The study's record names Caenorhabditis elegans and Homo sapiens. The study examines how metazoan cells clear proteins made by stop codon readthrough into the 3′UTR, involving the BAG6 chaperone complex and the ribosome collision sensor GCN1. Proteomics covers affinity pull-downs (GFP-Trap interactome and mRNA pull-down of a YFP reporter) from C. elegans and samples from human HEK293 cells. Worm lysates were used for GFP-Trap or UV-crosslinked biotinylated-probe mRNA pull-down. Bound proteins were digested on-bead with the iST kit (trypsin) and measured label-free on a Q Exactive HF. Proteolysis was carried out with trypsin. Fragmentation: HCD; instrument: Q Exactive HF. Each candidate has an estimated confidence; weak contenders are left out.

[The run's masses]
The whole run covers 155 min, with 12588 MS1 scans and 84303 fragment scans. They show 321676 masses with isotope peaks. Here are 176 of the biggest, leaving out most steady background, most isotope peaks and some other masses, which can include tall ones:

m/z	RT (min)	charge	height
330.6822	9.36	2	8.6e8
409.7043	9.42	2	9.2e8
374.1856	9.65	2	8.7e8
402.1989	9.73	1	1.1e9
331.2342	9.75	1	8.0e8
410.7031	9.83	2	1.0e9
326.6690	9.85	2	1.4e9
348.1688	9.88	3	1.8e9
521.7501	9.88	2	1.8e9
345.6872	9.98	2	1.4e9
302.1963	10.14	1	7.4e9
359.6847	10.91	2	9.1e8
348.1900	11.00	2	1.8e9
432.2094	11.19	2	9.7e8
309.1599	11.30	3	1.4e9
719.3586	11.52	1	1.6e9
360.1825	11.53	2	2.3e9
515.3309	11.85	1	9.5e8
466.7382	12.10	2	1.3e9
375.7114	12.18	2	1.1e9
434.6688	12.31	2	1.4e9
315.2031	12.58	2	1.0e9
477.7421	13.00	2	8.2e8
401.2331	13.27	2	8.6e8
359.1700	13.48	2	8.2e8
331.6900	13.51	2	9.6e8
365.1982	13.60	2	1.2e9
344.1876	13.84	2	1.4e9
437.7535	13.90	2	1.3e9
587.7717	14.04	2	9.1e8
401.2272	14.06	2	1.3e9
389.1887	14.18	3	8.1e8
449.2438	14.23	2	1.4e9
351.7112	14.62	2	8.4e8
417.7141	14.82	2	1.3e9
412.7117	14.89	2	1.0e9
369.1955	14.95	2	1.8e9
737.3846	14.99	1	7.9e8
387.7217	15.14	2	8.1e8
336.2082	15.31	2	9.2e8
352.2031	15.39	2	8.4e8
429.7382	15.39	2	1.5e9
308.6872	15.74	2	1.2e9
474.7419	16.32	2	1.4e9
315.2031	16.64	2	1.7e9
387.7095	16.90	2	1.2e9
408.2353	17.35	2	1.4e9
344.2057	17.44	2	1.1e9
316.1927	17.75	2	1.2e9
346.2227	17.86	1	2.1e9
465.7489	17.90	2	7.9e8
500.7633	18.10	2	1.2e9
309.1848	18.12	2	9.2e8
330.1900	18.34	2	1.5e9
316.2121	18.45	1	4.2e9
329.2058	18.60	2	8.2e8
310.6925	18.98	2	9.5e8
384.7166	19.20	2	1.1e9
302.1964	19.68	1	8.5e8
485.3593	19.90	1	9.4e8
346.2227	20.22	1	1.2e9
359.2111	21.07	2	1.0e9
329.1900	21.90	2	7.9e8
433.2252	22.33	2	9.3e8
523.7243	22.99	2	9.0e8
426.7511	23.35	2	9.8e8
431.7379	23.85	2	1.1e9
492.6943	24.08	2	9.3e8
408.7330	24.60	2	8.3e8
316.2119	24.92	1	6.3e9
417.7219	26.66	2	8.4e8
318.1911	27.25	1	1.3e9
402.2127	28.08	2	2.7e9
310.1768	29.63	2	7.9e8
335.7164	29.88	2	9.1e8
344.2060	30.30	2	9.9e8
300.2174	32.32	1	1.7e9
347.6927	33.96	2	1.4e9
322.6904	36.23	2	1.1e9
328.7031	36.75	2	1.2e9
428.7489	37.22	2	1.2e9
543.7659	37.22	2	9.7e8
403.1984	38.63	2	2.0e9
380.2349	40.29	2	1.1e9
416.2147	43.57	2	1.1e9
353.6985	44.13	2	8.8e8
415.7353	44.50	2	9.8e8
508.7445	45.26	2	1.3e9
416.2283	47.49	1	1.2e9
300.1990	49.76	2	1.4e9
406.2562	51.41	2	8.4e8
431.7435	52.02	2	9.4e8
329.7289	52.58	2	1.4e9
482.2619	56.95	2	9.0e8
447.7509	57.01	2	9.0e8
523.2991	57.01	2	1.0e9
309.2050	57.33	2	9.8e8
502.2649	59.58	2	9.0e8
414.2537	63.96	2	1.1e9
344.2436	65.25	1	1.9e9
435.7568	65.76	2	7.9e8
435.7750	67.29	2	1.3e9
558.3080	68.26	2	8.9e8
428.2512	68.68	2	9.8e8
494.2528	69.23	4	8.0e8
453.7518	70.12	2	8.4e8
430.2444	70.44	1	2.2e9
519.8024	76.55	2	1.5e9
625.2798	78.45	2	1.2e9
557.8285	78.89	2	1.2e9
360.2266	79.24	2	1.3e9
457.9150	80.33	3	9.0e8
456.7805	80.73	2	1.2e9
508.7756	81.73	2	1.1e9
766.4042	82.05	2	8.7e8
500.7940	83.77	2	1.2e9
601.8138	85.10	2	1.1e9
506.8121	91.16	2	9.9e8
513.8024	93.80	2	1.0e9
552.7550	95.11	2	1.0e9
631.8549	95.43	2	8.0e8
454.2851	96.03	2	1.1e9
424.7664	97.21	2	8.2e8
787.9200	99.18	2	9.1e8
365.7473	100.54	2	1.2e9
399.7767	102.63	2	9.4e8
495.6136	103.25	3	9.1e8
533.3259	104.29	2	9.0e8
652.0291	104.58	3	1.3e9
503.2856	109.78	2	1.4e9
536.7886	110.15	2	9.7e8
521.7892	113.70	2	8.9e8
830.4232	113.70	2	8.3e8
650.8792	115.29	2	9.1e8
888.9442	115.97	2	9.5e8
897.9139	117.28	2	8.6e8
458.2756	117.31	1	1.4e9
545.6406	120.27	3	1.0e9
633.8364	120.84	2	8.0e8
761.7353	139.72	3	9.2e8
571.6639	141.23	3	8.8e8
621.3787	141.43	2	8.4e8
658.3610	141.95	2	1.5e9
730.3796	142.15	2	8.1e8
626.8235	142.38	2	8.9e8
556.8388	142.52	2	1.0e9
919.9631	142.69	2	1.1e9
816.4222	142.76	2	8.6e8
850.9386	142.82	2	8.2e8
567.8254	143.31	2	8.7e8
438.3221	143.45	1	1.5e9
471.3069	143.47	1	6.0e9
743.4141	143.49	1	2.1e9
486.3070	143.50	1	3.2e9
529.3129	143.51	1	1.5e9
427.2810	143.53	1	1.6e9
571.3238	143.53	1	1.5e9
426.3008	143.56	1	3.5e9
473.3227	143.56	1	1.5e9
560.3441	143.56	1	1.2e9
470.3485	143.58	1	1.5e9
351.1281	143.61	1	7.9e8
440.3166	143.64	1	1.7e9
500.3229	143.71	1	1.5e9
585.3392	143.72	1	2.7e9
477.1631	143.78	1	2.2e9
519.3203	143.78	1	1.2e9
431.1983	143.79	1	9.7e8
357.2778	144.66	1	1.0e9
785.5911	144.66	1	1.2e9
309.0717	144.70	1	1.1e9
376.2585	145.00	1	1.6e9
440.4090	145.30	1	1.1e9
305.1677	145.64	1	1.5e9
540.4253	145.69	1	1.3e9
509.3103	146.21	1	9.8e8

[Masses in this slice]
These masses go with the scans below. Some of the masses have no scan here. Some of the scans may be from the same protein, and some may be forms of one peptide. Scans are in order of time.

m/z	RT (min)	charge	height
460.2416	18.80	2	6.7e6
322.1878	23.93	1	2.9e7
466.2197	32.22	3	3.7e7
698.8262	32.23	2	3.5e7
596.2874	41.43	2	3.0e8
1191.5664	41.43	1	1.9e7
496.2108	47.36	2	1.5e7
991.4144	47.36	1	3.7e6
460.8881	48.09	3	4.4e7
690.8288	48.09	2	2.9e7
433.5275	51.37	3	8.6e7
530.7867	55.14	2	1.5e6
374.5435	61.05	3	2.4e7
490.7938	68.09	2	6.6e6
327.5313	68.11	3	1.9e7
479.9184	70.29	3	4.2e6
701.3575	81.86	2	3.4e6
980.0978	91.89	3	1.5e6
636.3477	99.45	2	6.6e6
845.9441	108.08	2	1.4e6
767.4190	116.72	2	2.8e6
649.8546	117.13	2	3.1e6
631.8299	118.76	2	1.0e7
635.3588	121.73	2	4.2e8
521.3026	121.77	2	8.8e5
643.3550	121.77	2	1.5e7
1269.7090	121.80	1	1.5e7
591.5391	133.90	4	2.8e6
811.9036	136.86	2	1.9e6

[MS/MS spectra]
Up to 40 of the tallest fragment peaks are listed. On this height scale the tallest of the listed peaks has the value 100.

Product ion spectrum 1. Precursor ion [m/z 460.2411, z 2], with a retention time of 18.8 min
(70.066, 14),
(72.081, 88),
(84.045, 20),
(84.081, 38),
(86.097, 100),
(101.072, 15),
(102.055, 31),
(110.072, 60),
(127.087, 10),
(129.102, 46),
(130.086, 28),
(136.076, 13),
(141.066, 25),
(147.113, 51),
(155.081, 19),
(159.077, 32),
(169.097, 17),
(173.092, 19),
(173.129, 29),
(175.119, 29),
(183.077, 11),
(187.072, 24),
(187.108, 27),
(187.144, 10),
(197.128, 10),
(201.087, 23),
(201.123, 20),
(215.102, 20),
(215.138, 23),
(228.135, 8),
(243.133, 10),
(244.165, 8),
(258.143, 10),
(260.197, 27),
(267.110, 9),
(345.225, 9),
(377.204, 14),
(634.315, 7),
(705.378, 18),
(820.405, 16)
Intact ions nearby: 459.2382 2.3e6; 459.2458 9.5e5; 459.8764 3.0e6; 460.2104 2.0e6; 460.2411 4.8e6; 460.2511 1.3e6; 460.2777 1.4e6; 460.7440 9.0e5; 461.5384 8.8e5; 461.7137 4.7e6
Fragment assignments: 147.113 -> y1 +K, 377.204 -> y3 +TE, 705.378 -> y6 +SLQ, 820.405 -> y7 +D, 215.102 -> b2 +VD, 129.102 -> y1-H2O, 130.086 -> y1-NH3, 258.143 -> y2-H2O, 187.108 -> a2, 72.081 -> imm(V), 84.045 -> imm(E-H2O), 84.081 -> imm(K-NH3), 86.097 -> imm(L/I), 101.072 -> imm(Q), 102.055 -> imm(E)
Suggested sequence: VDSLQTEK, 99%
From: BAAT_C domain-containing protein (CELE_T05E7.1, O01862)

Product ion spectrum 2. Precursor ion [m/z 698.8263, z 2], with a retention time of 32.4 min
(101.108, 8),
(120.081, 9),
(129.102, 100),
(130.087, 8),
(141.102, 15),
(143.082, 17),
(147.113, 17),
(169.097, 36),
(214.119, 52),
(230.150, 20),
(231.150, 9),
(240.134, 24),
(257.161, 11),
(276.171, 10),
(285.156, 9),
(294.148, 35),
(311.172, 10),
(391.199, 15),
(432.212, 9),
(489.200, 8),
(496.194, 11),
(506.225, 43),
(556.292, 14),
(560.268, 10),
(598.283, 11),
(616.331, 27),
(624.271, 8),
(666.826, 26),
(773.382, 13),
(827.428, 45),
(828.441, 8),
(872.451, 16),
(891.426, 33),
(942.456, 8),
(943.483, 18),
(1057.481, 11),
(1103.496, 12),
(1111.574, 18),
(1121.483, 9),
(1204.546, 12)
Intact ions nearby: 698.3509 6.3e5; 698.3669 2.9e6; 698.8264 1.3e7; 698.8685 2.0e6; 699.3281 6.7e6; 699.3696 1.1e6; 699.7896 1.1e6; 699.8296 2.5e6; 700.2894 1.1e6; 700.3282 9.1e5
Fragment assignments: 147.113 -> y1 +K, 294.148 -> y2 +M[Oxidation], 624.271 -> y5 +QSD, 891.426 -> y8 +PAV, 1121.483 -> y10 +DD, 276.171 -> b2 +KF, 391.199 -> b3 +D, 506.225 -> b4 +D, 773.382 -> b7 +PAV, 1103.496 -> b10 +QSD, 129.102 -> y1-H2O, 130.087 -> y1-NH3, 230.150 -> y2-CH4SO, 432.212 -> y4-CH4SO, 560.268 -> y5-CH4SO, 827.428 -> y8-CH4SO, 942.456 -> y9-CH4SO, 1057.481 -> y10-CH4SO, 1204.546 -> y11-CH4SO, 489.200 -> b4-NH3, 101.108 -> a1, 666.826 -> p-CH4SO^2+, 598.283 -> int PAVQSD, 120.081 -> imm(F)
Suggested sequence: KFDDPAVQSDM[Oxidation]K, 99%
From: Heat shock protein hsp-1 (hsp-1, P09446)

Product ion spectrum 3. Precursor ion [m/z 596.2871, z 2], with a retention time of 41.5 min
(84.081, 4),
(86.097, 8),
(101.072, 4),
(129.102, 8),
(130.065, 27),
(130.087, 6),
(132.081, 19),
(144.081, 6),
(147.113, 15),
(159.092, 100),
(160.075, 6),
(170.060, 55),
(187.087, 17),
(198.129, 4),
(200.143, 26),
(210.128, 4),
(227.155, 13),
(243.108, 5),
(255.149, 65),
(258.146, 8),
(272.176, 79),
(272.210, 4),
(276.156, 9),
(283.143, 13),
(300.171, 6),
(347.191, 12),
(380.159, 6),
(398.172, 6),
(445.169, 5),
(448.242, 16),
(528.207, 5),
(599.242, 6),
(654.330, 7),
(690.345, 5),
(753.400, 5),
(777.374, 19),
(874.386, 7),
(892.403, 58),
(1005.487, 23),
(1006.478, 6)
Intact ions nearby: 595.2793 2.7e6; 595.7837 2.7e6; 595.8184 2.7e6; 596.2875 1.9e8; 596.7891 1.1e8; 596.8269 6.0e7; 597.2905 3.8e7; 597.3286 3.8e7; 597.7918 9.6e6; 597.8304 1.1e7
Fragment assignments: 147.113 -> y1 +K, 276.156 -> y2 +E, 347.191 -> y3 +A, 448.242 -> y4 +T, 690.345 -> y6 +NQ, 777.374 -> y7 +S, 892.403 -> y8 +D, 1005.487 -> y9 +L, 300.171 -> b2 +WL, 129.102 -> y1-H2O, 130.087 -> y1-NH3, 258.146 -> y2-H2O, 874.386 -> y8-H2O, 599.242 -> b5-NH3, 272.176 -> a2, 243.108 -> int NQ, 445.169 -> int DSNQ, 84.081 -> imm(K-NH3), 86.097 -> imm(L/I), 101.072 -> imm(Q), 159.092 -> imm(W)
Suggested sequence: WLDSNQTAEK, 99%
From: Heat shock protein hsp-1 (hsp-1, P09446)

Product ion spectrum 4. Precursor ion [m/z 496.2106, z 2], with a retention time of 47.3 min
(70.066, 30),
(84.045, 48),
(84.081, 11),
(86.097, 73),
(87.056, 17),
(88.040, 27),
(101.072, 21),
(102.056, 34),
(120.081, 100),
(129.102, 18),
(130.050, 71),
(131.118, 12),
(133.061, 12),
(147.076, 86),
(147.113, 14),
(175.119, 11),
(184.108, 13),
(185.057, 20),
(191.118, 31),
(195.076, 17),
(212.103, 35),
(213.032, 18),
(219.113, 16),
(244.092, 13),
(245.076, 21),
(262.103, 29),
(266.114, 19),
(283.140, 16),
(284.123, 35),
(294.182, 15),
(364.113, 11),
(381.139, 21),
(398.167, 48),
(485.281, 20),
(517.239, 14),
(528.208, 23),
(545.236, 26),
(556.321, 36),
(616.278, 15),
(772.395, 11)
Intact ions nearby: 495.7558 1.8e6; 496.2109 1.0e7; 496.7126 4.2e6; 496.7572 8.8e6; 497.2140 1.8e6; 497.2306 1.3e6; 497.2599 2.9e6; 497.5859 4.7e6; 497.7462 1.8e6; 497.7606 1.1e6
Fragment assignments: 147.076 -> y1 +Q, 262.103 -> y2 +D, 212.103 -> b2 +NP, 283.140 -> b3 +A, 398.167 -> b4 +D, 545.236 -> b5 +F, 616.278 -> b6 +A, 130.050 -> y1-NH3, 244.092 -> y2-H2O, 245.076 -> y2-NH3, 195.076 -> b2-NH3, 266.114 -> b3-NH3, 381.139 -> b4-NH3, 528.208 -> b5-NH3, 87.056 -> a1, 184.108 -> a2, 517.239 -> a5, 191.118 -> int FA-CO, 219.113 -> int FA, 284.123 -> int PAD, 70.066 -> imm(P), 84.045 -> imm(Q-NH3), 88.040 -> imm(D), 101.072 -> imm(Q), 120.081 -> imm(F)
Suggested sequence: NPADFANDQ, 99%
From: Cytochrome b-c1 complex subunit 8 (CELE_F45H10.2, O45525)

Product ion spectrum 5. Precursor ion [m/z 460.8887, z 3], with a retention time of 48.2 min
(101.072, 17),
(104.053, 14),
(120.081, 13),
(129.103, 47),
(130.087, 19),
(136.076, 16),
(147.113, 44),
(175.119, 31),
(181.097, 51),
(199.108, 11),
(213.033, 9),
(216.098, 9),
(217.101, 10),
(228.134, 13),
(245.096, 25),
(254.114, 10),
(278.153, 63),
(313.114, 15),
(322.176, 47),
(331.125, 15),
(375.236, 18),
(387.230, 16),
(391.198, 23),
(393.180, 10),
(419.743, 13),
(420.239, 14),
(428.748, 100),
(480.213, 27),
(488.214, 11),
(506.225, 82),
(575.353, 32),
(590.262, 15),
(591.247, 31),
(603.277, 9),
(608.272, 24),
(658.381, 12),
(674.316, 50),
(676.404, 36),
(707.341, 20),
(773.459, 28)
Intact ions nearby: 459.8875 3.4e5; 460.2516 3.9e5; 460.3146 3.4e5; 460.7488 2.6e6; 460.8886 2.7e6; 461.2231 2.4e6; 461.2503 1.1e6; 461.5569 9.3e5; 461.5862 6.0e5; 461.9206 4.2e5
Compared with scan 2, the neutral mass is about 15.99 Da lighter. The peaks in common include scan 2's b3, b4 and y1. Moved by the same mass: that scan's y2 to 278.153, y5 to 608.272.
Fragment assignments: 147.113 -> y1 +K, 278.153 -> y2 +M, 393.180 -> y3 +D, 480.213 -> y4 +S, 608.272 -> y5 +Q, 707.341 -> y6 +V, 391.198 -> b3 +KFD, 506.225 -> b4 +D, 603.277 -> b5 +P, 674.316 -> b6 +A, 129.103 -> y1-H2O, 130.087 -> y1-NH3, 590.262 -> y5-H2O, 591.247 -> y5-NH3, 488.214 -> b4-H2O, 216.098 -> int QS, 228.134 -> int VQ, 313.114 -> int QSD-H2O, 331.125 -> int QSD, 101.072 -> imm(Q), 104.053 -> imm(M), 120.081 -> imm(F)
Suggested sequence: KFDDPAVQSDMK, 99%
From: Heat shock protein hsp-1 (hsp-1, P09446)

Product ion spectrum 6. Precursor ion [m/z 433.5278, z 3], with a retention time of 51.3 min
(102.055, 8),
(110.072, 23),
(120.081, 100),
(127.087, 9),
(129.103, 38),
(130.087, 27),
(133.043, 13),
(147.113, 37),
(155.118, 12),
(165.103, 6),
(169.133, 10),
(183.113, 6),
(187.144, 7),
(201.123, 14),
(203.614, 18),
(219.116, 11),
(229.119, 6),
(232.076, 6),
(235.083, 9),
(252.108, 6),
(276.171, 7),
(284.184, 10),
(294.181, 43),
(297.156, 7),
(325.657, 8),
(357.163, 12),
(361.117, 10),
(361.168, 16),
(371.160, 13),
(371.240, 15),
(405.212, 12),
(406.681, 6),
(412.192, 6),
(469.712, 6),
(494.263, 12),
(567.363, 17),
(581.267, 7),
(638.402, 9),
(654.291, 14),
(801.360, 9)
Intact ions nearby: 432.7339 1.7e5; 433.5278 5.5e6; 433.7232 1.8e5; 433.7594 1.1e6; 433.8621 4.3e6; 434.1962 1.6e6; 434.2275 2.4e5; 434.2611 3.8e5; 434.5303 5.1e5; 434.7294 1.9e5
Fragment assignments: 147.113 -> y1 +K, 294.181 -> y2 +F, 494.263 -> y4 +AE, 654.291 -> y5 +C[Carbamidomethyl], 801.360 -> y6 +F, 469.712 -> y7^2+ +H, 129.103 -> y1-H2O, 130.087 -> y1-NH3, 276.171 -> y2-H2O, 405.212 -> y3-H2O, 183.113 -> b2-CH4SO, 297.156 -> b3-CH4SO, 219.116 -> a2, 412.192 -> p-CH4SO^3+, 232.076 -> int C[Carbamidomethyl]A, 252.108 -> int NH, 361.117 -> int C[Carbamidomethyl]AE, 102.055 -> imm(E), 110.072 -> imm(H), 120.081 -> imm(F), 133.043 -> imm(C(cam))
Suggested sequence: M[Oxidation]VNHFC[Carbamidomethyl]AEFK, 99%
From: Heat shock protein hsp-1 (hsp-1, P09446)

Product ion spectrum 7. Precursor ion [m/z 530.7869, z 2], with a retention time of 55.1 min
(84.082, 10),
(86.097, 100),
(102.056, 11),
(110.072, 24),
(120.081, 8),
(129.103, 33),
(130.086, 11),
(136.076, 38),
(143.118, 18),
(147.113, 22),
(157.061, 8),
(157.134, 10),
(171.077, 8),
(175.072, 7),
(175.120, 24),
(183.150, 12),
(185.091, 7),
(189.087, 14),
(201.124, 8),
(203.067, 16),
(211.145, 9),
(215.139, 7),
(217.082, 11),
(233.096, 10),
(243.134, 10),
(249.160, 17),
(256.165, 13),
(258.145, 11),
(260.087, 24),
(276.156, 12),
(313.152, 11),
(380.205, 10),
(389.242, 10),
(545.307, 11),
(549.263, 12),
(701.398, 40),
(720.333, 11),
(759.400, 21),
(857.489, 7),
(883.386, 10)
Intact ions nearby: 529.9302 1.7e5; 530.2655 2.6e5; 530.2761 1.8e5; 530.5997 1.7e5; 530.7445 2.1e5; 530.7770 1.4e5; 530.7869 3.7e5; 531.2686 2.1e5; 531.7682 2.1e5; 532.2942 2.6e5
Fragment assignments: 175.120 -> y1 +R, 549.263 -> y5, 759.400 -> y7 +PL, 380.205 -> y7^2+, 189.087 -> b2 +ST, 171.077 -> b2-H2O, 86.097 -> imm(L/I), 102.056 -> imm(E)
Suggested sequence: STLPLAESSR, 90%
From: Condensin complex subunit dpy-26 (dpy-26, G5EGE9)

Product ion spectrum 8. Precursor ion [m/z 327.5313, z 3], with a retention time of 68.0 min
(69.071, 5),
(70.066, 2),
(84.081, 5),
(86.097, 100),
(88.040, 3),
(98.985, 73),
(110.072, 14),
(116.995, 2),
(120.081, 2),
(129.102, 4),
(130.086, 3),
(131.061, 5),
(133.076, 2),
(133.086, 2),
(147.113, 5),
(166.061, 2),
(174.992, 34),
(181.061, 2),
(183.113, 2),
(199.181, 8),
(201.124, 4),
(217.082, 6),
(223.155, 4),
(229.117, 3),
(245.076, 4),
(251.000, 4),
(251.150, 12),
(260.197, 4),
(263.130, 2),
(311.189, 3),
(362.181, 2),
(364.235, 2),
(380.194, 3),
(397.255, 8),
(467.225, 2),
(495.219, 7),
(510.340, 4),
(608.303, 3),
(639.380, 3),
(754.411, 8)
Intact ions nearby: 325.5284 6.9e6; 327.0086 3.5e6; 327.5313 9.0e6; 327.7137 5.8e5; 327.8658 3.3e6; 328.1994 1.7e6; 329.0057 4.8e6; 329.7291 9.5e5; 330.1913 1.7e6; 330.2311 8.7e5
Fragment assignments: 147.113 -> y1 +K, 260.197 -> y2 +L, 397.255 -> y3 +H, 510.340 -> y4 +I, 639.380 -> y5 +E, 754.411 -> y6 +D, 129.102 -> y1-H2O, 130.086 -> y1-NH3, 311.189 -> y5-H2O^2+, 199.181 -> a2, 201.124 -> int ID-CO, 217.082 -> int DE-CO, 223.155 -> int IH-CO, 229.117 -> int ID, 245.076 -> int DE, 251.150 -> int IH, 362.181 -> int EIH-H2O, 364.235 -> int IHL, 380.194 -> int EIH, 495.219 -> int DEIH, 84.081 -> imm(K-NH3), 86.097 -> imm(L/I), 88.040 -> imm(D), 110.072 -> imm(H)
Suggested sequence: IIDEIHLK, 99%
From: BAAT_C domain-containing protein (CELE_T05E7.1, O01862)

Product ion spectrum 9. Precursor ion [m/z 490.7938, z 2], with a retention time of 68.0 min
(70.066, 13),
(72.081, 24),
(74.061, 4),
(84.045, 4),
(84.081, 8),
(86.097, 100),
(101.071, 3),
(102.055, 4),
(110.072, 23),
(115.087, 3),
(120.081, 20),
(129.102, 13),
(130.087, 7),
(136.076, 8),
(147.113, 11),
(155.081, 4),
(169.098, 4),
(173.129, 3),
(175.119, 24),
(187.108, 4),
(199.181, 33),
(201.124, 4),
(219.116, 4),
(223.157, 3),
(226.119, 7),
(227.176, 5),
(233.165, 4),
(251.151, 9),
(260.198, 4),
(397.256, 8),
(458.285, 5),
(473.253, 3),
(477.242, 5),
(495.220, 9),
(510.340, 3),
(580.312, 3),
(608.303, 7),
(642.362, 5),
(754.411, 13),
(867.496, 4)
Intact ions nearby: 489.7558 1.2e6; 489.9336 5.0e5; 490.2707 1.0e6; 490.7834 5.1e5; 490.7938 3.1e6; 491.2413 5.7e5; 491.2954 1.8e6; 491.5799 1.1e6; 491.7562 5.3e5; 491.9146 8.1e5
The same neutral mass as scan 8, at another charge and at about the same time. The peaks in common include that scan's y1, y2, y3, y4 and y6.
Fragment assignments: 147.113 -> y1 +K, 260.198 -> y2 +L, 397.256 -> y3 +H, 510.340 -> y4 +I, 754.411 -> y6 +DE, 867.496 -> y7 +I, 227.176 -> b2 +II, 129.102 -> y1-H2O, 130.087 -> y1-NH3, 199.181 -> a2, 223.157 -> int IH-CO, 251.151 -> int IH, 495.220 -> int DEIH, 84.045 -> imm(E-H2O), 84.081 -> imm(K-NH3), 86.097 -> imm(L/I), 102.055 -> imm(E), 110.072 -> imm(H)
Suggested sequence: IIDEIHLK, 99%
From: BAAT_C domain-containing protein (CELE_T05E7.1, O01862)

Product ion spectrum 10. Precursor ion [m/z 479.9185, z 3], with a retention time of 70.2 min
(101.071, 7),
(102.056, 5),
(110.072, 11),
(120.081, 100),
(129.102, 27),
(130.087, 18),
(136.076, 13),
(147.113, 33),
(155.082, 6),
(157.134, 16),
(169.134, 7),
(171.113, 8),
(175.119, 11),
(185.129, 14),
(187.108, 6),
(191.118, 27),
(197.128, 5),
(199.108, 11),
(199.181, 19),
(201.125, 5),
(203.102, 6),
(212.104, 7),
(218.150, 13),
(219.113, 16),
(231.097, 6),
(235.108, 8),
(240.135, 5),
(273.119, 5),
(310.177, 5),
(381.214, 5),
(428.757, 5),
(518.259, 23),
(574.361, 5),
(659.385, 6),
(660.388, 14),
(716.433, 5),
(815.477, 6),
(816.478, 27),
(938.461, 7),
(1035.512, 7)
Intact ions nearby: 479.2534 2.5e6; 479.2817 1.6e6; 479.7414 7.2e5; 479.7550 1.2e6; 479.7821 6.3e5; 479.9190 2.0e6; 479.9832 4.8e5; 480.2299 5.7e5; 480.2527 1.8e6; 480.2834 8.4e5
Fragment assignments: 147.113 -> y1 +K, 310.177 -> y2 +Y, 381.214 -> y3 +A, 938.461 -> y7, 1035.512 -> y8 +P, 518.259 -> y8^2+, 219.113 -> b2 +FA, 129.102 -> y1-H2O, 130.087 -> y1-NH3, 191.118 -> a2, 157.134 -> int AL-CO, 185.129 -> int AL, 212.104 -> int PN, 235.108 -> int AY, 101.071 -> imm(Q), 102.056 -> imm(E), 120.081 -> imm(F), 136.076 -> imm(Y)
Suggested sequence: FALAPNEQK[Carboxymethyl]AYK, 70%
From: Cytochrome b-c1 complex subunit 8 (CELE_F45H10.2, O45525), if the peptide is right

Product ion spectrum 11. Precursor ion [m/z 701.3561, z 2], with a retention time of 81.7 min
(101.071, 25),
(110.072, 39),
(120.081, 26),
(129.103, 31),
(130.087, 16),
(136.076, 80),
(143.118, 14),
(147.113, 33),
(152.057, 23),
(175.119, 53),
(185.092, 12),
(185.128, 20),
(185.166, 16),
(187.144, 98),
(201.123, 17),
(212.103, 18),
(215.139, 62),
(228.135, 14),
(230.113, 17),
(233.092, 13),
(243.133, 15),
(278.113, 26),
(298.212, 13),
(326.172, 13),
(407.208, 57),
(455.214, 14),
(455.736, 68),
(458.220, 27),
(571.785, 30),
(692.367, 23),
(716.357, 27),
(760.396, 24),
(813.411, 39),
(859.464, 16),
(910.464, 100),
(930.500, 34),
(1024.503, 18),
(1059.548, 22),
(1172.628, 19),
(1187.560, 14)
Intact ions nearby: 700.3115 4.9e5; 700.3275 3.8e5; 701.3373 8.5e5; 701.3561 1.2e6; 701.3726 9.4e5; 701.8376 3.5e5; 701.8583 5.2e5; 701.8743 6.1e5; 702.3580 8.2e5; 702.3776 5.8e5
Fragment assignments: 175.119 -> y1 +R, 716.357 -> y6, 813.411 -> y7 +P, 407.208 -> y7^2+, 910.464 -> y8 +P, 455.736 -> y8^2+, 1024.503 -> y9 +N, 1187.560 -> y10 +Y, 215.139 -> b2 +TI, 187.144 -> a2, 201.123 -> int LS, 212.103 -> int NP, 243.133 -> int EL, 278.113 -> int YN, 136.076 -> imm(Y)
Suggested sequence: TIYNPPPELSDR, 99%
From: Cell junction protein VAB-9 (vab-9, G5ED30)
Looks chimeric with: QTLEAVEQAGSLR (2+, m/z 701.37): 230.113 -> b2, 760.396 -> y7, 859.464 -> y8, 930.500 -> y9, 1059.548 -> y10, 1172.628 -> y11

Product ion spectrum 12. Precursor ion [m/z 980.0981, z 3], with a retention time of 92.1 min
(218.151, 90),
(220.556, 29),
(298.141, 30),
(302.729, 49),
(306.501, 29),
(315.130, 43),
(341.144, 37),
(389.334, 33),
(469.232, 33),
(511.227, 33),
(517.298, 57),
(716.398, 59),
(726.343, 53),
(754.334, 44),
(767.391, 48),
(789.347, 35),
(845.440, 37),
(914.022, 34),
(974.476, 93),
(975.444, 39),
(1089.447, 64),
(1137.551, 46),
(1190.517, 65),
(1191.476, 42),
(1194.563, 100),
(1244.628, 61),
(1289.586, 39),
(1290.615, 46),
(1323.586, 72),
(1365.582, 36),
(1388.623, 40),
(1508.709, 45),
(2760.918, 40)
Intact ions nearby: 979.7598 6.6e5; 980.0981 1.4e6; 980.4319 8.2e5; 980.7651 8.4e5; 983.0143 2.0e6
Fragment assignments: 218.151 -> y2 +AK, 517.298 -> y5 +AEV, 716.398 -> y7 +AQ, 845.440 -> y8 +E, 974.476 -> y9 +E, 1137.551 -> y10 +Y, 1194.563 -> y11 +G, 1323.586 -> y12 +E, 726.343 -> y13^2+ +Q, 1508.709 -> y14 +G, 511.227 -> b4, 754.334 -> b6 +GW, 1089.447 -> b9 +TM[Oxidation]S, 1365.582 -> b12-CH4SO, 315.130 -> int EGQ, 341.144 -> int PNE
Suggested sequence: MLHEGWTM[Oxidation]SPNEGQEGYEEAQAEVAK picked at isotope +1, 95%
From: GDT1 family protein (CELE_Y54F10AL.1, H2KZK9)

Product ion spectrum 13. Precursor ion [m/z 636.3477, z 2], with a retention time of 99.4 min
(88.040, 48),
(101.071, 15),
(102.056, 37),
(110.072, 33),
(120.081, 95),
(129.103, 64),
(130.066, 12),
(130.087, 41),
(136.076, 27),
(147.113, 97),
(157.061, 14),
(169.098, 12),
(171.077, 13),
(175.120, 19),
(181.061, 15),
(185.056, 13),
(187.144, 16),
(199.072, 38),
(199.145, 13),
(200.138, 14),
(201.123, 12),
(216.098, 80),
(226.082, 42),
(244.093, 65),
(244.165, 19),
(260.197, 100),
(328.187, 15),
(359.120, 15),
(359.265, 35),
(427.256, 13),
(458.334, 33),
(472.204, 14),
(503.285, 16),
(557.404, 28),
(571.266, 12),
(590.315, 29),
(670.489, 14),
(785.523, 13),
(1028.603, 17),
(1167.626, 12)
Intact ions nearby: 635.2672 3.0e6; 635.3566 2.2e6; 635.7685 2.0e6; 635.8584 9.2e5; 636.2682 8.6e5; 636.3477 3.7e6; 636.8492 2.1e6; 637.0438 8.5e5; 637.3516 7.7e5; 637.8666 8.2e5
Fragment assignments: 147.113 -> y1 +K, 260.197 -> y2 +L, 359.265 -> y3 +V, 458.334 -> y4 +V, 557.404 -> y5 +V, 670.489 -> y6 +I, 785.523 -> y7 +D, 1028.603 -> y9 +NE, 244.093 -> b2 +NE, 129.103 -> y1-H2O, 130.087 -> y1-NH3, 226.082 -> b2-H2O, 216.098 -> a2, 199.145 -> int VV, 328.187 -> int DIV, 359.120 -> int NED, 427.256 -> int DIVV, 472.204 -> int NEDI, 88.040 -> imm(D), 102.056 -> imm(E)
Suggested sequence: NENEDIVVVLK, 99%
From: Pinin/SDK/MemA protein domain-containing protein (pnn-1, Q95ZQ5)

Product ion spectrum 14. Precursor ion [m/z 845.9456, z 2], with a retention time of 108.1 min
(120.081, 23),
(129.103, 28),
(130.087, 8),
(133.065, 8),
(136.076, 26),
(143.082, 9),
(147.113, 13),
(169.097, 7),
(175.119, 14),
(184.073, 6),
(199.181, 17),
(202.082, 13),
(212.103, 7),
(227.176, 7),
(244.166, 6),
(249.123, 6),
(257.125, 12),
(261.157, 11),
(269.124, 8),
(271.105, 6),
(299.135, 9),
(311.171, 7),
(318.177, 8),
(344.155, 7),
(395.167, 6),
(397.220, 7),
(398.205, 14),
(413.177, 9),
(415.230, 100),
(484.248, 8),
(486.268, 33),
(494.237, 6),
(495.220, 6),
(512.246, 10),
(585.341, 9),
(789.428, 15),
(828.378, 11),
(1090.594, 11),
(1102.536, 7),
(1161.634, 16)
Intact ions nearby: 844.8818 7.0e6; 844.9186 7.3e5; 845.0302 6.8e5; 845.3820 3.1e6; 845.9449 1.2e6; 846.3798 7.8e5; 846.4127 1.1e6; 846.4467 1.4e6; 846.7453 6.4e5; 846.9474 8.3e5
Fragment assignments: 147.113 -> y1 +K, 261.157 -> y2 +N, 318.177 -> y3 +G, 415.230 -> y4 +P, 486.268 -> y5 +A, 585.341 -> y6 +V, 789.428 -> y8 +GF, 1090.594 -> y11 +STL, 1161.634 -> y12 +A, 143.082 -> b2 +AA, 257.125 -> b3 +N, 344.155 -> b4 +S, 129.103 -> y1-H2O, 130.087 -> y1-NH3, 397.220 -> y4-H2O, 398.205 -> y4-NH3, 413.177 -> b5-H2O, 512.246 -> b6-H2O, 169.097 -> int AP, 184.073 -> int NS-H2O, 202.082 -> int NS, 269.124 -> int PGN, 120.081 -> imm(F)
Suggested sequence: AANSSVASTLGFVAPGNK, 99%
From: RRM domain-containing protein (rbm-39, Q9N368)

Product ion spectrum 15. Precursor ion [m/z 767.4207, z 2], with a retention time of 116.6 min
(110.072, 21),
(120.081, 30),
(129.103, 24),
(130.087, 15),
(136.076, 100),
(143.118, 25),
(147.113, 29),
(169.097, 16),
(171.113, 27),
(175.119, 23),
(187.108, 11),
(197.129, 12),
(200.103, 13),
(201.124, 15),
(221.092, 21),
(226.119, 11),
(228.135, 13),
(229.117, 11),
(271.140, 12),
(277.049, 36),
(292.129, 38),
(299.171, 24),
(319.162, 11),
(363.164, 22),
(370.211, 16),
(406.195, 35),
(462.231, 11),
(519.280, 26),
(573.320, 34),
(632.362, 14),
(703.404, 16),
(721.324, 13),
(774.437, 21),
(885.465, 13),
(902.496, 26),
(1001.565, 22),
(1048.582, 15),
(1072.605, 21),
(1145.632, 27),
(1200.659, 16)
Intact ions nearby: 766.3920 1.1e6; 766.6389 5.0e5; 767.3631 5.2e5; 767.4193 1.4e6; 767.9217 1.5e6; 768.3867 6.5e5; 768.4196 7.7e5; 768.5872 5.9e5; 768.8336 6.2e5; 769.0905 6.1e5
Fragment assignments: 147.113 -> y1 +K, 319.162 -> y3 +GD, 406.195 -> y4 +S, 519.280 -> y5 +L, 632.362 -> y6 +I, 703.404 -> y7 +A, 774.437 -> y8 +A, 902.496 -> y9 +Q, 1001.565 -> y10 +V, 1072.605 -> y11 +A, 1200.659 -> y13 +GA, 171.113 -> b2 +VA, 462.231 -> b5 +YGA, 129.103 -> y1-H2O, 130.087 -> y1-NH3, 885.465 -> y9-NH3, 143.118 -> a2, 200.103 -> int QA, 201.124 -> int LS, 221.092 -> int YG, 228.135 -> int VQ, 271.140 -> int QAA, 292.129 -> int AYG, 299.171 -> int AVQ, 363.164 -> int AYGA, 370.211 -> int AAVQ, 136.076 -> imm(Y)
Suggested sequence: VAYGAAVQAAILSGDK, 99%
From: Heat shock protein hsp-1 (hsp-1, P09446) (or a close relative)

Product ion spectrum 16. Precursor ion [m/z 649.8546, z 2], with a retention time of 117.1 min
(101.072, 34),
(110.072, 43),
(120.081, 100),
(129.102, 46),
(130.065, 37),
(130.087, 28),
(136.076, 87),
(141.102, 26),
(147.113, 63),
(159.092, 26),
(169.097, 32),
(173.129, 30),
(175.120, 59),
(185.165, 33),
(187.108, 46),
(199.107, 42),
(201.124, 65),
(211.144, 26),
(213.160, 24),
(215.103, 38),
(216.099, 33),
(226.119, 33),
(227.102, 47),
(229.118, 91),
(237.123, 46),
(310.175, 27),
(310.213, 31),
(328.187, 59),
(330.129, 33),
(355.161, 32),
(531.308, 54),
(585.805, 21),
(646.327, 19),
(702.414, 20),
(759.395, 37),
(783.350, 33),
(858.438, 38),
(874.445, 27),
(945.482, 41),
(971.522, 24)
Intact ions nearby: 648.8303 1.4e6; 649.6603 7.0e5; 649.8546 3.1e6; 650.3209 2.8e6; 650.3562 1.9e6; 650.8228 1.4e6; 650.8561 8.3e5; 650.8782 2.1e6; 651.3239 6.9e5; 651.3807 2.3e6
Fragment assignments: 147.113 -> y1 +K, 310.175 -> y2 +Y, 858.438 -> y7, 971.522 -> y8 +L, 229.118 -> b2 +ID, 328.187 -> b3 +V, 129.102 -> y1-H2O, 130.087 -> y1-NH3, 201.124 -> a2, 120.081 -> imm(F), 136.076 -> imm(Y)
Suggested sequence: IDVLVNSTFYK, 99%
From: PIH1 N-terminal domain-containing protein (CELE_F32D8.4, Q19965)

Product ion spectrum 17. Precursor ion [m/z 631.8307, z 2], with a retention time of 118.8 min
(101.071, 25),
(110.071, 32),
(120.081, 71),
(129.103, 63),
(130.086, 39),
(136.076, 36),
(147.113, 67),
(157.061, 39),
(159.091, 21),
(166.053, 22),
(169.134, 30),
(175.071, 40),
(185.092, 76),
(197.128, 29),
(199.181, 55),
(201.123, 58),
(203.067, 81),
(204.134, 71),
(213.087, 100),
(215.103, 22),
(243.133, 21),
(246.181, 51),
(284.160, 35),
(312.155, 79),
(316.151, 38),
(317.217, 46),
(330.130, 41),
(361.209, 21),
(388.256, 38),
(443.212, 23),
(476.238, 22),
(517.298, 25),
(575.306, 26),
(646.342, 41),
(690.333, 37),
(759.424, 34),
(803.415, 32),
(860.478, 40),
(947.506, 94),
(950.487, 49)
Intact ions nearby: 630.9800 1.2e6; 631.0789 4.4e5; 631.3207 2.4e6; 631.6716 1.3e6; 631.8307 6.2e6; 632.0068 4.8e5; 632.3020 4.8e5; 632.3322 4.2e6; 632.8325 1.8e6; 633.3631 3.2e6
Fragment assignments: 147.113 -> y1 +K, 204.134 -> y2 +G, 317.217 -> y3 +L, 388.256 -> y4 +A, 517.298 -> y5 +E, 646.342 -> y6 +E, 759.424 -> y7 +L, 860.478 -> y8 +T, 947.506 -> y9 +S, 203.067 -> b2 +SD, 316.151 -> b3 +I, 129.103 -> y1-H2O, 130.086 -> y1-NH3, 175.071 -> a2, 330.130 -> int EEA, 443.212 -> int LEEA
Suggested sequence: SDISTLEEALGK, 99%
From: Phenylalanine-4-hydroxylase (pah-1, P90925)
Looks chimeric with: DPVFIDVDDVK (2+, m/z 631.32): 213.087 -> b2, 246.181 -> y2, 312.155 -> b3, 361.209 -> y3, 476.238 -> y4, 575.306 -> y5, 690.333 -> y6, 803.415 -> y7, 950.487 -> y8

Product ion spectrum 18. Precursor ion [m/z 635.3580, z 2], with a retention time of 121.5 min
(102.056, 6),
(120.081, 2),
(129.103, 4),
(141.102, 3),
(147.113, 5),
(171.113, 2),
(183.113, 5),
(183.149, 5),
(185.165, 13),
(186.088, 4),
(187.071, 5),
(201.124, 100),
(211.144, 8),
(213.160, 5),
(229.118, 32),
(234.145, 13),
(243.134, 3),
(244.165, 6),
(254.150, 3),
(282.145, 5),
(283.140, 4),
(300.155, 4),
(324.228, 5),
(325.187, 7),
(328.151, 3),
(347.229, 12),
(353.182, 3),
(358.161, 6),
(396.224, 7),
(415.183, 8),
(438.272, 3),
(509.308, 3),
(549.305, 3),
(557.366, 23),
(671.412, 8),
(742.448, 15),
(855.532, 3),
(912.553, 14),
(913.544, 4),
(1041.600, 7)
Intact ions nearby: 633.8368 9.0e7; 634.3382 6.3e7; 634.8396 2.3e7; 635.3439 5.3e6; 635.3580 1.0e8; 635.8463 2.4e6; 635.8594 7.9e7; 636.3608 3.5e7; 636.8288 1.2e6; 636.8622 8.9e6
Fragment assignments: 147.113 -> y1 +K, 234.145 -> y2 +S, 347.229 -> y3 +I, 557.366 -> y5 +PI, 671.412 -> y6 +N, 742.448 -> y7 +A, 855.532 -> y8 +L, 912.553 -> y9 +G, 1041.600 -> y10 +E, 229.118 -> b2 +DL, 358.161 -> b3 +E, 415.183 -> b4 +G, 129.103 -> y1-H2O, 201.124 -> a2, 171.113 -> int GL, 183.149 -> int PI-CO, 186.088 -> int AN, 187.071 -> int EG, 211.144 -> int PI, 243.134 -> int LE, 282.145 -> int LEG-H2O, 283.140 -> int ANP, 300.155 -> int LEG, 324.228 -> int PII, 325.187 -> int NPI, 396.224 -> int LANP, 438.272 -> int NPII, 102.056 -> imm(E)
Suggested sequence: DLEGLANPIISK, 99%
From: Heat shock protein hsp-1 (hsp-1, P09446)

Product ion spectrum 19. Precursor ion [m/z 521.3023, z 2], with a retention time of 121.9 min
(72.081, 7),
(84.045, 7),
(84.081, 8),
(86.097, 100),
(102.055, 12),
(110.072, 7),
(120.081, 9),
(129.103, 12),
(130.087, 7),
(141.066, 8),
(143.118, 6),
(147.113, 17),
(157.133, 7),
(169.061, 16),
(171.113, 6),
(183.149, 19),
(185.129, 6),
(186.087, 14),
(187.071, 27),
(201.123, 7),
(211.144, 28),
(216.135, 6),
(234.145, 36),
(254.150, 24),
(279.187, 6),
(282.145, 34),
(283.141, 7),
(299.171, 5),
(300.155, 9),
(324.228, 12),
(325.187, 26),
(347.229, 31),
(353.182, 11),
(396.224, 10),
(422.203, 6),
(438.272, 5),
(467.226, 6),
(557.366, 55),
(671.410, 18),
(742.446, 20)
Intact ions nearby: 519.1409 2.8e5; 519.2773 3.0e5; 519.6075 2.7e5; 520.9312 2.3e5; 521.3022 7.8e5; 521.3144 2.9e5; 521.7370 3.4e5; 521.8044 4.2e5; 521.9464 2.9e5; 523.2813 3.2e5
Compared with scan 18, the neutral mass is about 228.11 Da lighter. Shared peaks include that scan's y1, y2, y3, y5, y6 and y7. Shifted by that mass: scan 18's b4 to 187.071 (b2 here).
Fragment assignments: 147.113 -> y1 +K, 234.145 -> y2 +S, 347.229 -> y3 +I, 557.366 -> y5 +PI, 279.187 -> y5^2+, 671.410 -> y6 +N, 742.446 -> y7 +A, 187.071 -> b2 +EG, 300.155 -> b3 +L, 129.103 -> y1-H2O, 130.087 -> y1-NH3, 216.135 -> y2-H2O, 169.061 -> b2-H2O, 282.145 -> b3-H2O, 353.182 -> b4-H2O, 467.226 -> b5-H2O, 102.055 -> a1, 143.118 -> int GL-CO, 157.133 -> int LA-CO, 171.113 -> int GL, 183.149 -> int PI-CO, 185.129 -> int LA, 186.087 -> int AN, 201.123 -> int IS, 211.144 -> int PI, 283.141 -> int ANP, 299.171 -> int LAN, 324.228 -> int PII, 325.187 -> int NPI, 396.224 -> int LANP, 438.272 -> int NPII, 84.045 -> imm(E-H2O), 84.081 -> imm(K-NH3), 86.097 -> imm(L/I)
Suggested sequence: EGLANPIISK, 99%
From: Heat shock protein hsp-1 (hsp-1, P09446)

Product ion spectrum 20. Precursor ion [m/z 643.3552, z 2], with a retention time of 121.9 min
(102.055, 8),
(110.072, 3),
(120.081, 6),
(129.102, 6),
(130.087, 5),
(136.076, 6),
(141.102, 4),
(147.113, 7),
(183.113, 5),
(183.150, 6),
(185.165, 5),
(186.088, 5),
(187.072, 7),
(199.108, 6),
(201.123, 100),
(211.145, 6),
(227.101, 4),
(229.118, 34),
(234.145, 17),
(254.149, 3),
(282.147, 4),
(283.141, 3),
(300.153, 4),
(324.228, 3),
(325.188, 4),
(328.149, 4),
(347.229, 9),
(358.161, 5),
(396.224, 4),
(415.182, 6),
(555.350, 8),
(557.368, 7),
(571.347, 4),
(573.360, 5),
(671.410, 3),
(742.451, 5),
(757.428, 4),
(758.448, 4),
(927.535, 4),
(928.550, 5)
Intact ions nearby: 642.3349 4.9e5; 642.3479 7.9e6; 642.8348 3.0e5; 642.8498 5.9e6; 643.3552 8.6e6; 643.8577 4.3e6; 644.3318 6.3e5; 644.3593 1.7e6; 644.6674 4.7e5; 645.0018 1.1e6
Compared with scan 18, the neutral mass is about 15.99 Da heavier. Recurring here: scan 18's b2, b3, b4, y1, y2 and y3. Shifted by that mass: that scan's y5 to 573.360, y7 to 758.448, y9 to 928.550.
Fragment assignments: 147.113 -> y1 +K, 234.145 -> y2 +S, 347.229 -> y3 +I, 573.360 -> y5 +P[Oxidation]I, 758.448 -> y7 +AN, 928.550 -> y9 +GL, 229.118 -> b2 +DL, 358.161 -> b3 +E, 415.182 -> b4 +G, 129.102 -> y1-H2O, 130.087 -> y1-NH3, 555.350 -> y5-H2O, 201.123 -> a2, 186.088 -> int AN, 187.072 -> int EG, 282.147 -> int LEG-H2O, 300.153 -> int LEG, 102.055 -> imm(E)
Suggested sequence: DLEGLANP[Oxidation]IISK, 60%
From: Heat shock protein hsp-1 (hsp-1, P09446), if the peptide is right

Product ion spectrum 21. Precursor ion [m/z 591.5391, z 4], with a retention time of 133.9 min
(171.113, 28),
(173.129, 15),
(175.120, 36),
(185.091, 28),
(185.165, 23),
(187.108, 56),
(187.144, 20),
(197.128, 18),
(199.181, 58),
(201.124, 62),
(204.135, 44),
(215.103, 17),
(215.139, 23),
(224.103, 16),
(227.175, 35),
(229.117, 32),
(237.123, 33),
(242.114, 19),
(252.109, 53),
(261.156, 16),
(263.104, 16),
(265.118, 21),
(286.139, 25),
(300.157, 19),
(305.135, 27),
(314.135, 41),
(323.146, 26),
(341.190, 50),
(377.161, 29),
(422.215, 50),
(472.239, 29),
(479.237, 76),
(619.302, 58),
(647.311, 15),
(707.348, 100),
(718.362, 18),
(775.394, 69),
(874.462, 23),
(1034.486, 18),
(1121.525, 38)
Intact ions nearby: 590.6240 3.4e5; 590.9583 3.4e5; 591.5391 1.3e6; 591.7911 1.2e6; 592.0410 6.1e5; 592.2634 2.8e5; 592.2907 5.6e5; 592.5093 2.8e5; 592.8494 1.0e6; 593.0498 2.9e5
Fragment assignments: 204.135 -> y2 +GK, 341.190 -> y3 +H, 472.239 -> y4 +M, 619.302 -> y5 +F, 775.394 -> y7 +GV, 874.462 -> y8 +V, 1034.486 -> y9 +C[Carbamidomethyl], 1121.525 -> y10 +S, 252.109 -> b2 +HN, 323.146 -> b3 +A, 422.215 -> b4 +V, 479.237 -> b5 +G, 707.348 -> b7 +ID, 187.108 -> y2-NH3, 305.135 -> b3-H2O, 171.113 -> int AV, 201.124 -> int ID-CO, 229.117 -> int ID, 237.123 -> int TY-CO, 265.118 -> int TY, 286.139 -> int GID
Suggested sequence: HNAVGIDLGTTYSC[Carbamidomethyl]VGVFMHGK, 99%
From: Heat shock protein hsp-1 (hsp-1, P09446)

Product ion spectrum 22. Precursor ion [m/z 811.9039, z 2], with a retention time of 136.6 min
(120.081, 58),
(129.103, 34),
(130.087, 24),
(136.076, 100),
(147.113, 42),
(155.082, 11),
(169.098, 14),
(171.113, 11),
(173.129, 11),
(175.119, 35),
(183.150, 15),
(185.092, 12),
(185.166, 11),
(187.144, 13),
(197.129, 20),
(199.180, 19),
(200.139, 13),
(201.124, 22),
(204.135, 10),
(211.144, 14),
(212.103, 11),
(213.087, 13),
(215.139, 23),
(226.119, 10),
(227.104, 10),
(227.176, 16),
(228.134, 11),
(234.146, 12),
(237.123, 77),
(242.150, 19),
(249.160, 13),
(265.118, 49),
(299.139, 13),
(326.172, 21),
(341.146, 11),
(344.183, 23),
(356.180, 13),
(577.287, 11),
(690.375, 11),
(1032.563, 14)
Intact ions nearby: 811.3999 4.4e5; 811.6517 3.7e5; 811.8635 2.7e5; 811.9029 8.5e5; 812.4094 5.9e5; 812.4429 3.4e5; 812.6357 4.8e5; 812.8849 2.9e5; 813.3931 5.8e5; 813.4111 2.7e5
Fragment assignments: 147.113 -> y1 +K, 234.146 -> y2 +S, 577.287 -> y5 +LDD, 690.375 -> y6 +L, 1032.563 -> y9 +TLQ, 265.118 -> b2 +TY, 129.103 -> y1-H2O, 130.087 -> y1-NH3, 237.123 -> a2, 136.076 -> imm(Y)
Suggested sequence: TYYYTLQLLDDSK, 99%
From: BAAT_C domain-containing protein (CELE_T05E7.1, O01862)

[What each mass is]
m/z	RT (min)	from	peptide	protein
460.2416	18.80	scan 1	VDSLQTEK	BAAT_C domain-containing protein (O01862)
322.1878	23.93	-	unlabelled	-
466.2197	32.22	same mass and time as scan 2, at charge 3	KFDDPAVQSDM[Oxidation]K	hsp-1
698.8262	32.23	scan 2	KFDDPAVQSDM[Oxidation]K	hsp-1
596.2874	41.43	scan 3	WLDSNQTAEK	hsp-1
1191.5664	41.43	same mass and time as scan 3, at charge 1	WLDSNQTAEK	hsp-1
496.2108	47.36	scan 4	NPADFANDQ	Cytochrome b-c1 complex subunit 8 (O45525)
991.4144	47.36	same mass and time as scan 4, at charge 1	NPADFANDQ	Cytochrome b-c1 complex subunit 8 (O45525)
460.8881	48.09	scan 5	KFDDPAVQSDMK	hsp-1
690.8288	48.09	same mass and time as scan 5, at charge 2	KFDDPAVQSDMK	hsp-1
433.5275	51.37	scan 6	M[Oxidation]VNHFC[Carbamidomethyl]AEFK	hsp-1
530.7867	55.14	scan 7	STLPLAESSR	dpy-26
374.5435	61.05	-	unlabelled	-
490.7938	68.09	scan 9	IIDEIHLK	BAAT_C domain-containing protein (O01862)
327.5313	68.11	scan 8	IIDEIHLK	BAAT_C domain-containing protein (O01862)
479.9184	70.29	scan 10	FALAPNEQK[Carboxymethyl]AYK (uncertain)	Cytochrome b-c1 complex subunit 8 (O45525), if the peptide is right
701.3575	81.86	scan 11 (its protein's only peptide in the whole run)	TIYNPPPELSDR	vab-9 (rests on one peptide)
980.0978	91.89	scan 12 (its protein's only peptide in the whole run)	MLHEGWTM[Oxidation]SPNEGQEGYEEAQAEVAK picked at isotope +1	GDT1 family protein (H2KZK9) (rests on one peptide)
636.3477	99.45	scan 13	NENEDIVVVLK	pnn-1
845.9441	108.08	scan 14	AANSSVASTLGFVAPGNK	rbm-39
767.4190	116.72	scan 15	VAYGAAVQAAILSGDK	hsp-1 (or a close relative)
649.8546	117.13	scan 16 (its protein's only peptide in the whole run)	IDVLVNSTFYK	PIH1 N-terminal domain-containing protein (Q19965) (rests on one peptide)
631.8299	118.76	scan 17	SDISTLEEALGK	pah-1
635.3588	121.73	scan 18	DLEGLANPIISK	hsp-1
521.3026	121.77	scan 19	EGLANPIISK	hsp-1
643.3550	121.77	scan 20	DLEGLANP[Oxidation]IISK (uncertain)	hsp-1, if the peptide is right
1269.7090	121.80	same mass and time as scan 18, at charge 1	DLEGLANPIISK	hsp-1
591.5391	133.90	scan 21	HNAVGIDLGTTYSC[Carbamidomethyl]VGVFMHGK	hsp-1
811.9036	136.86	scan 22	TYYYTLQLLDDSK	BAAT_C domain-containing protein (O01862)

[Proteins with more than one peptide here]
- Scans 1, 8, 9 and 22: 3 peptides of BAAT_C domain-containing protein (CELE_T05E7.1, O01862). These scans cover residues 7-14, 98-110 and 112-119 of its 435 residues.
- Scans 2, 3, 5, 6, 15, 18, 19 and 21: 7 peptides of Heat shock protein hsp-1 (hsp-1, P09446). These scans cover residues 4-25, 77-88, 238-247, 370-385, 581-590 and 599-610 of its 640 residues. 1 of the peptides could also come from a close relative. Scan 20 may belong here too.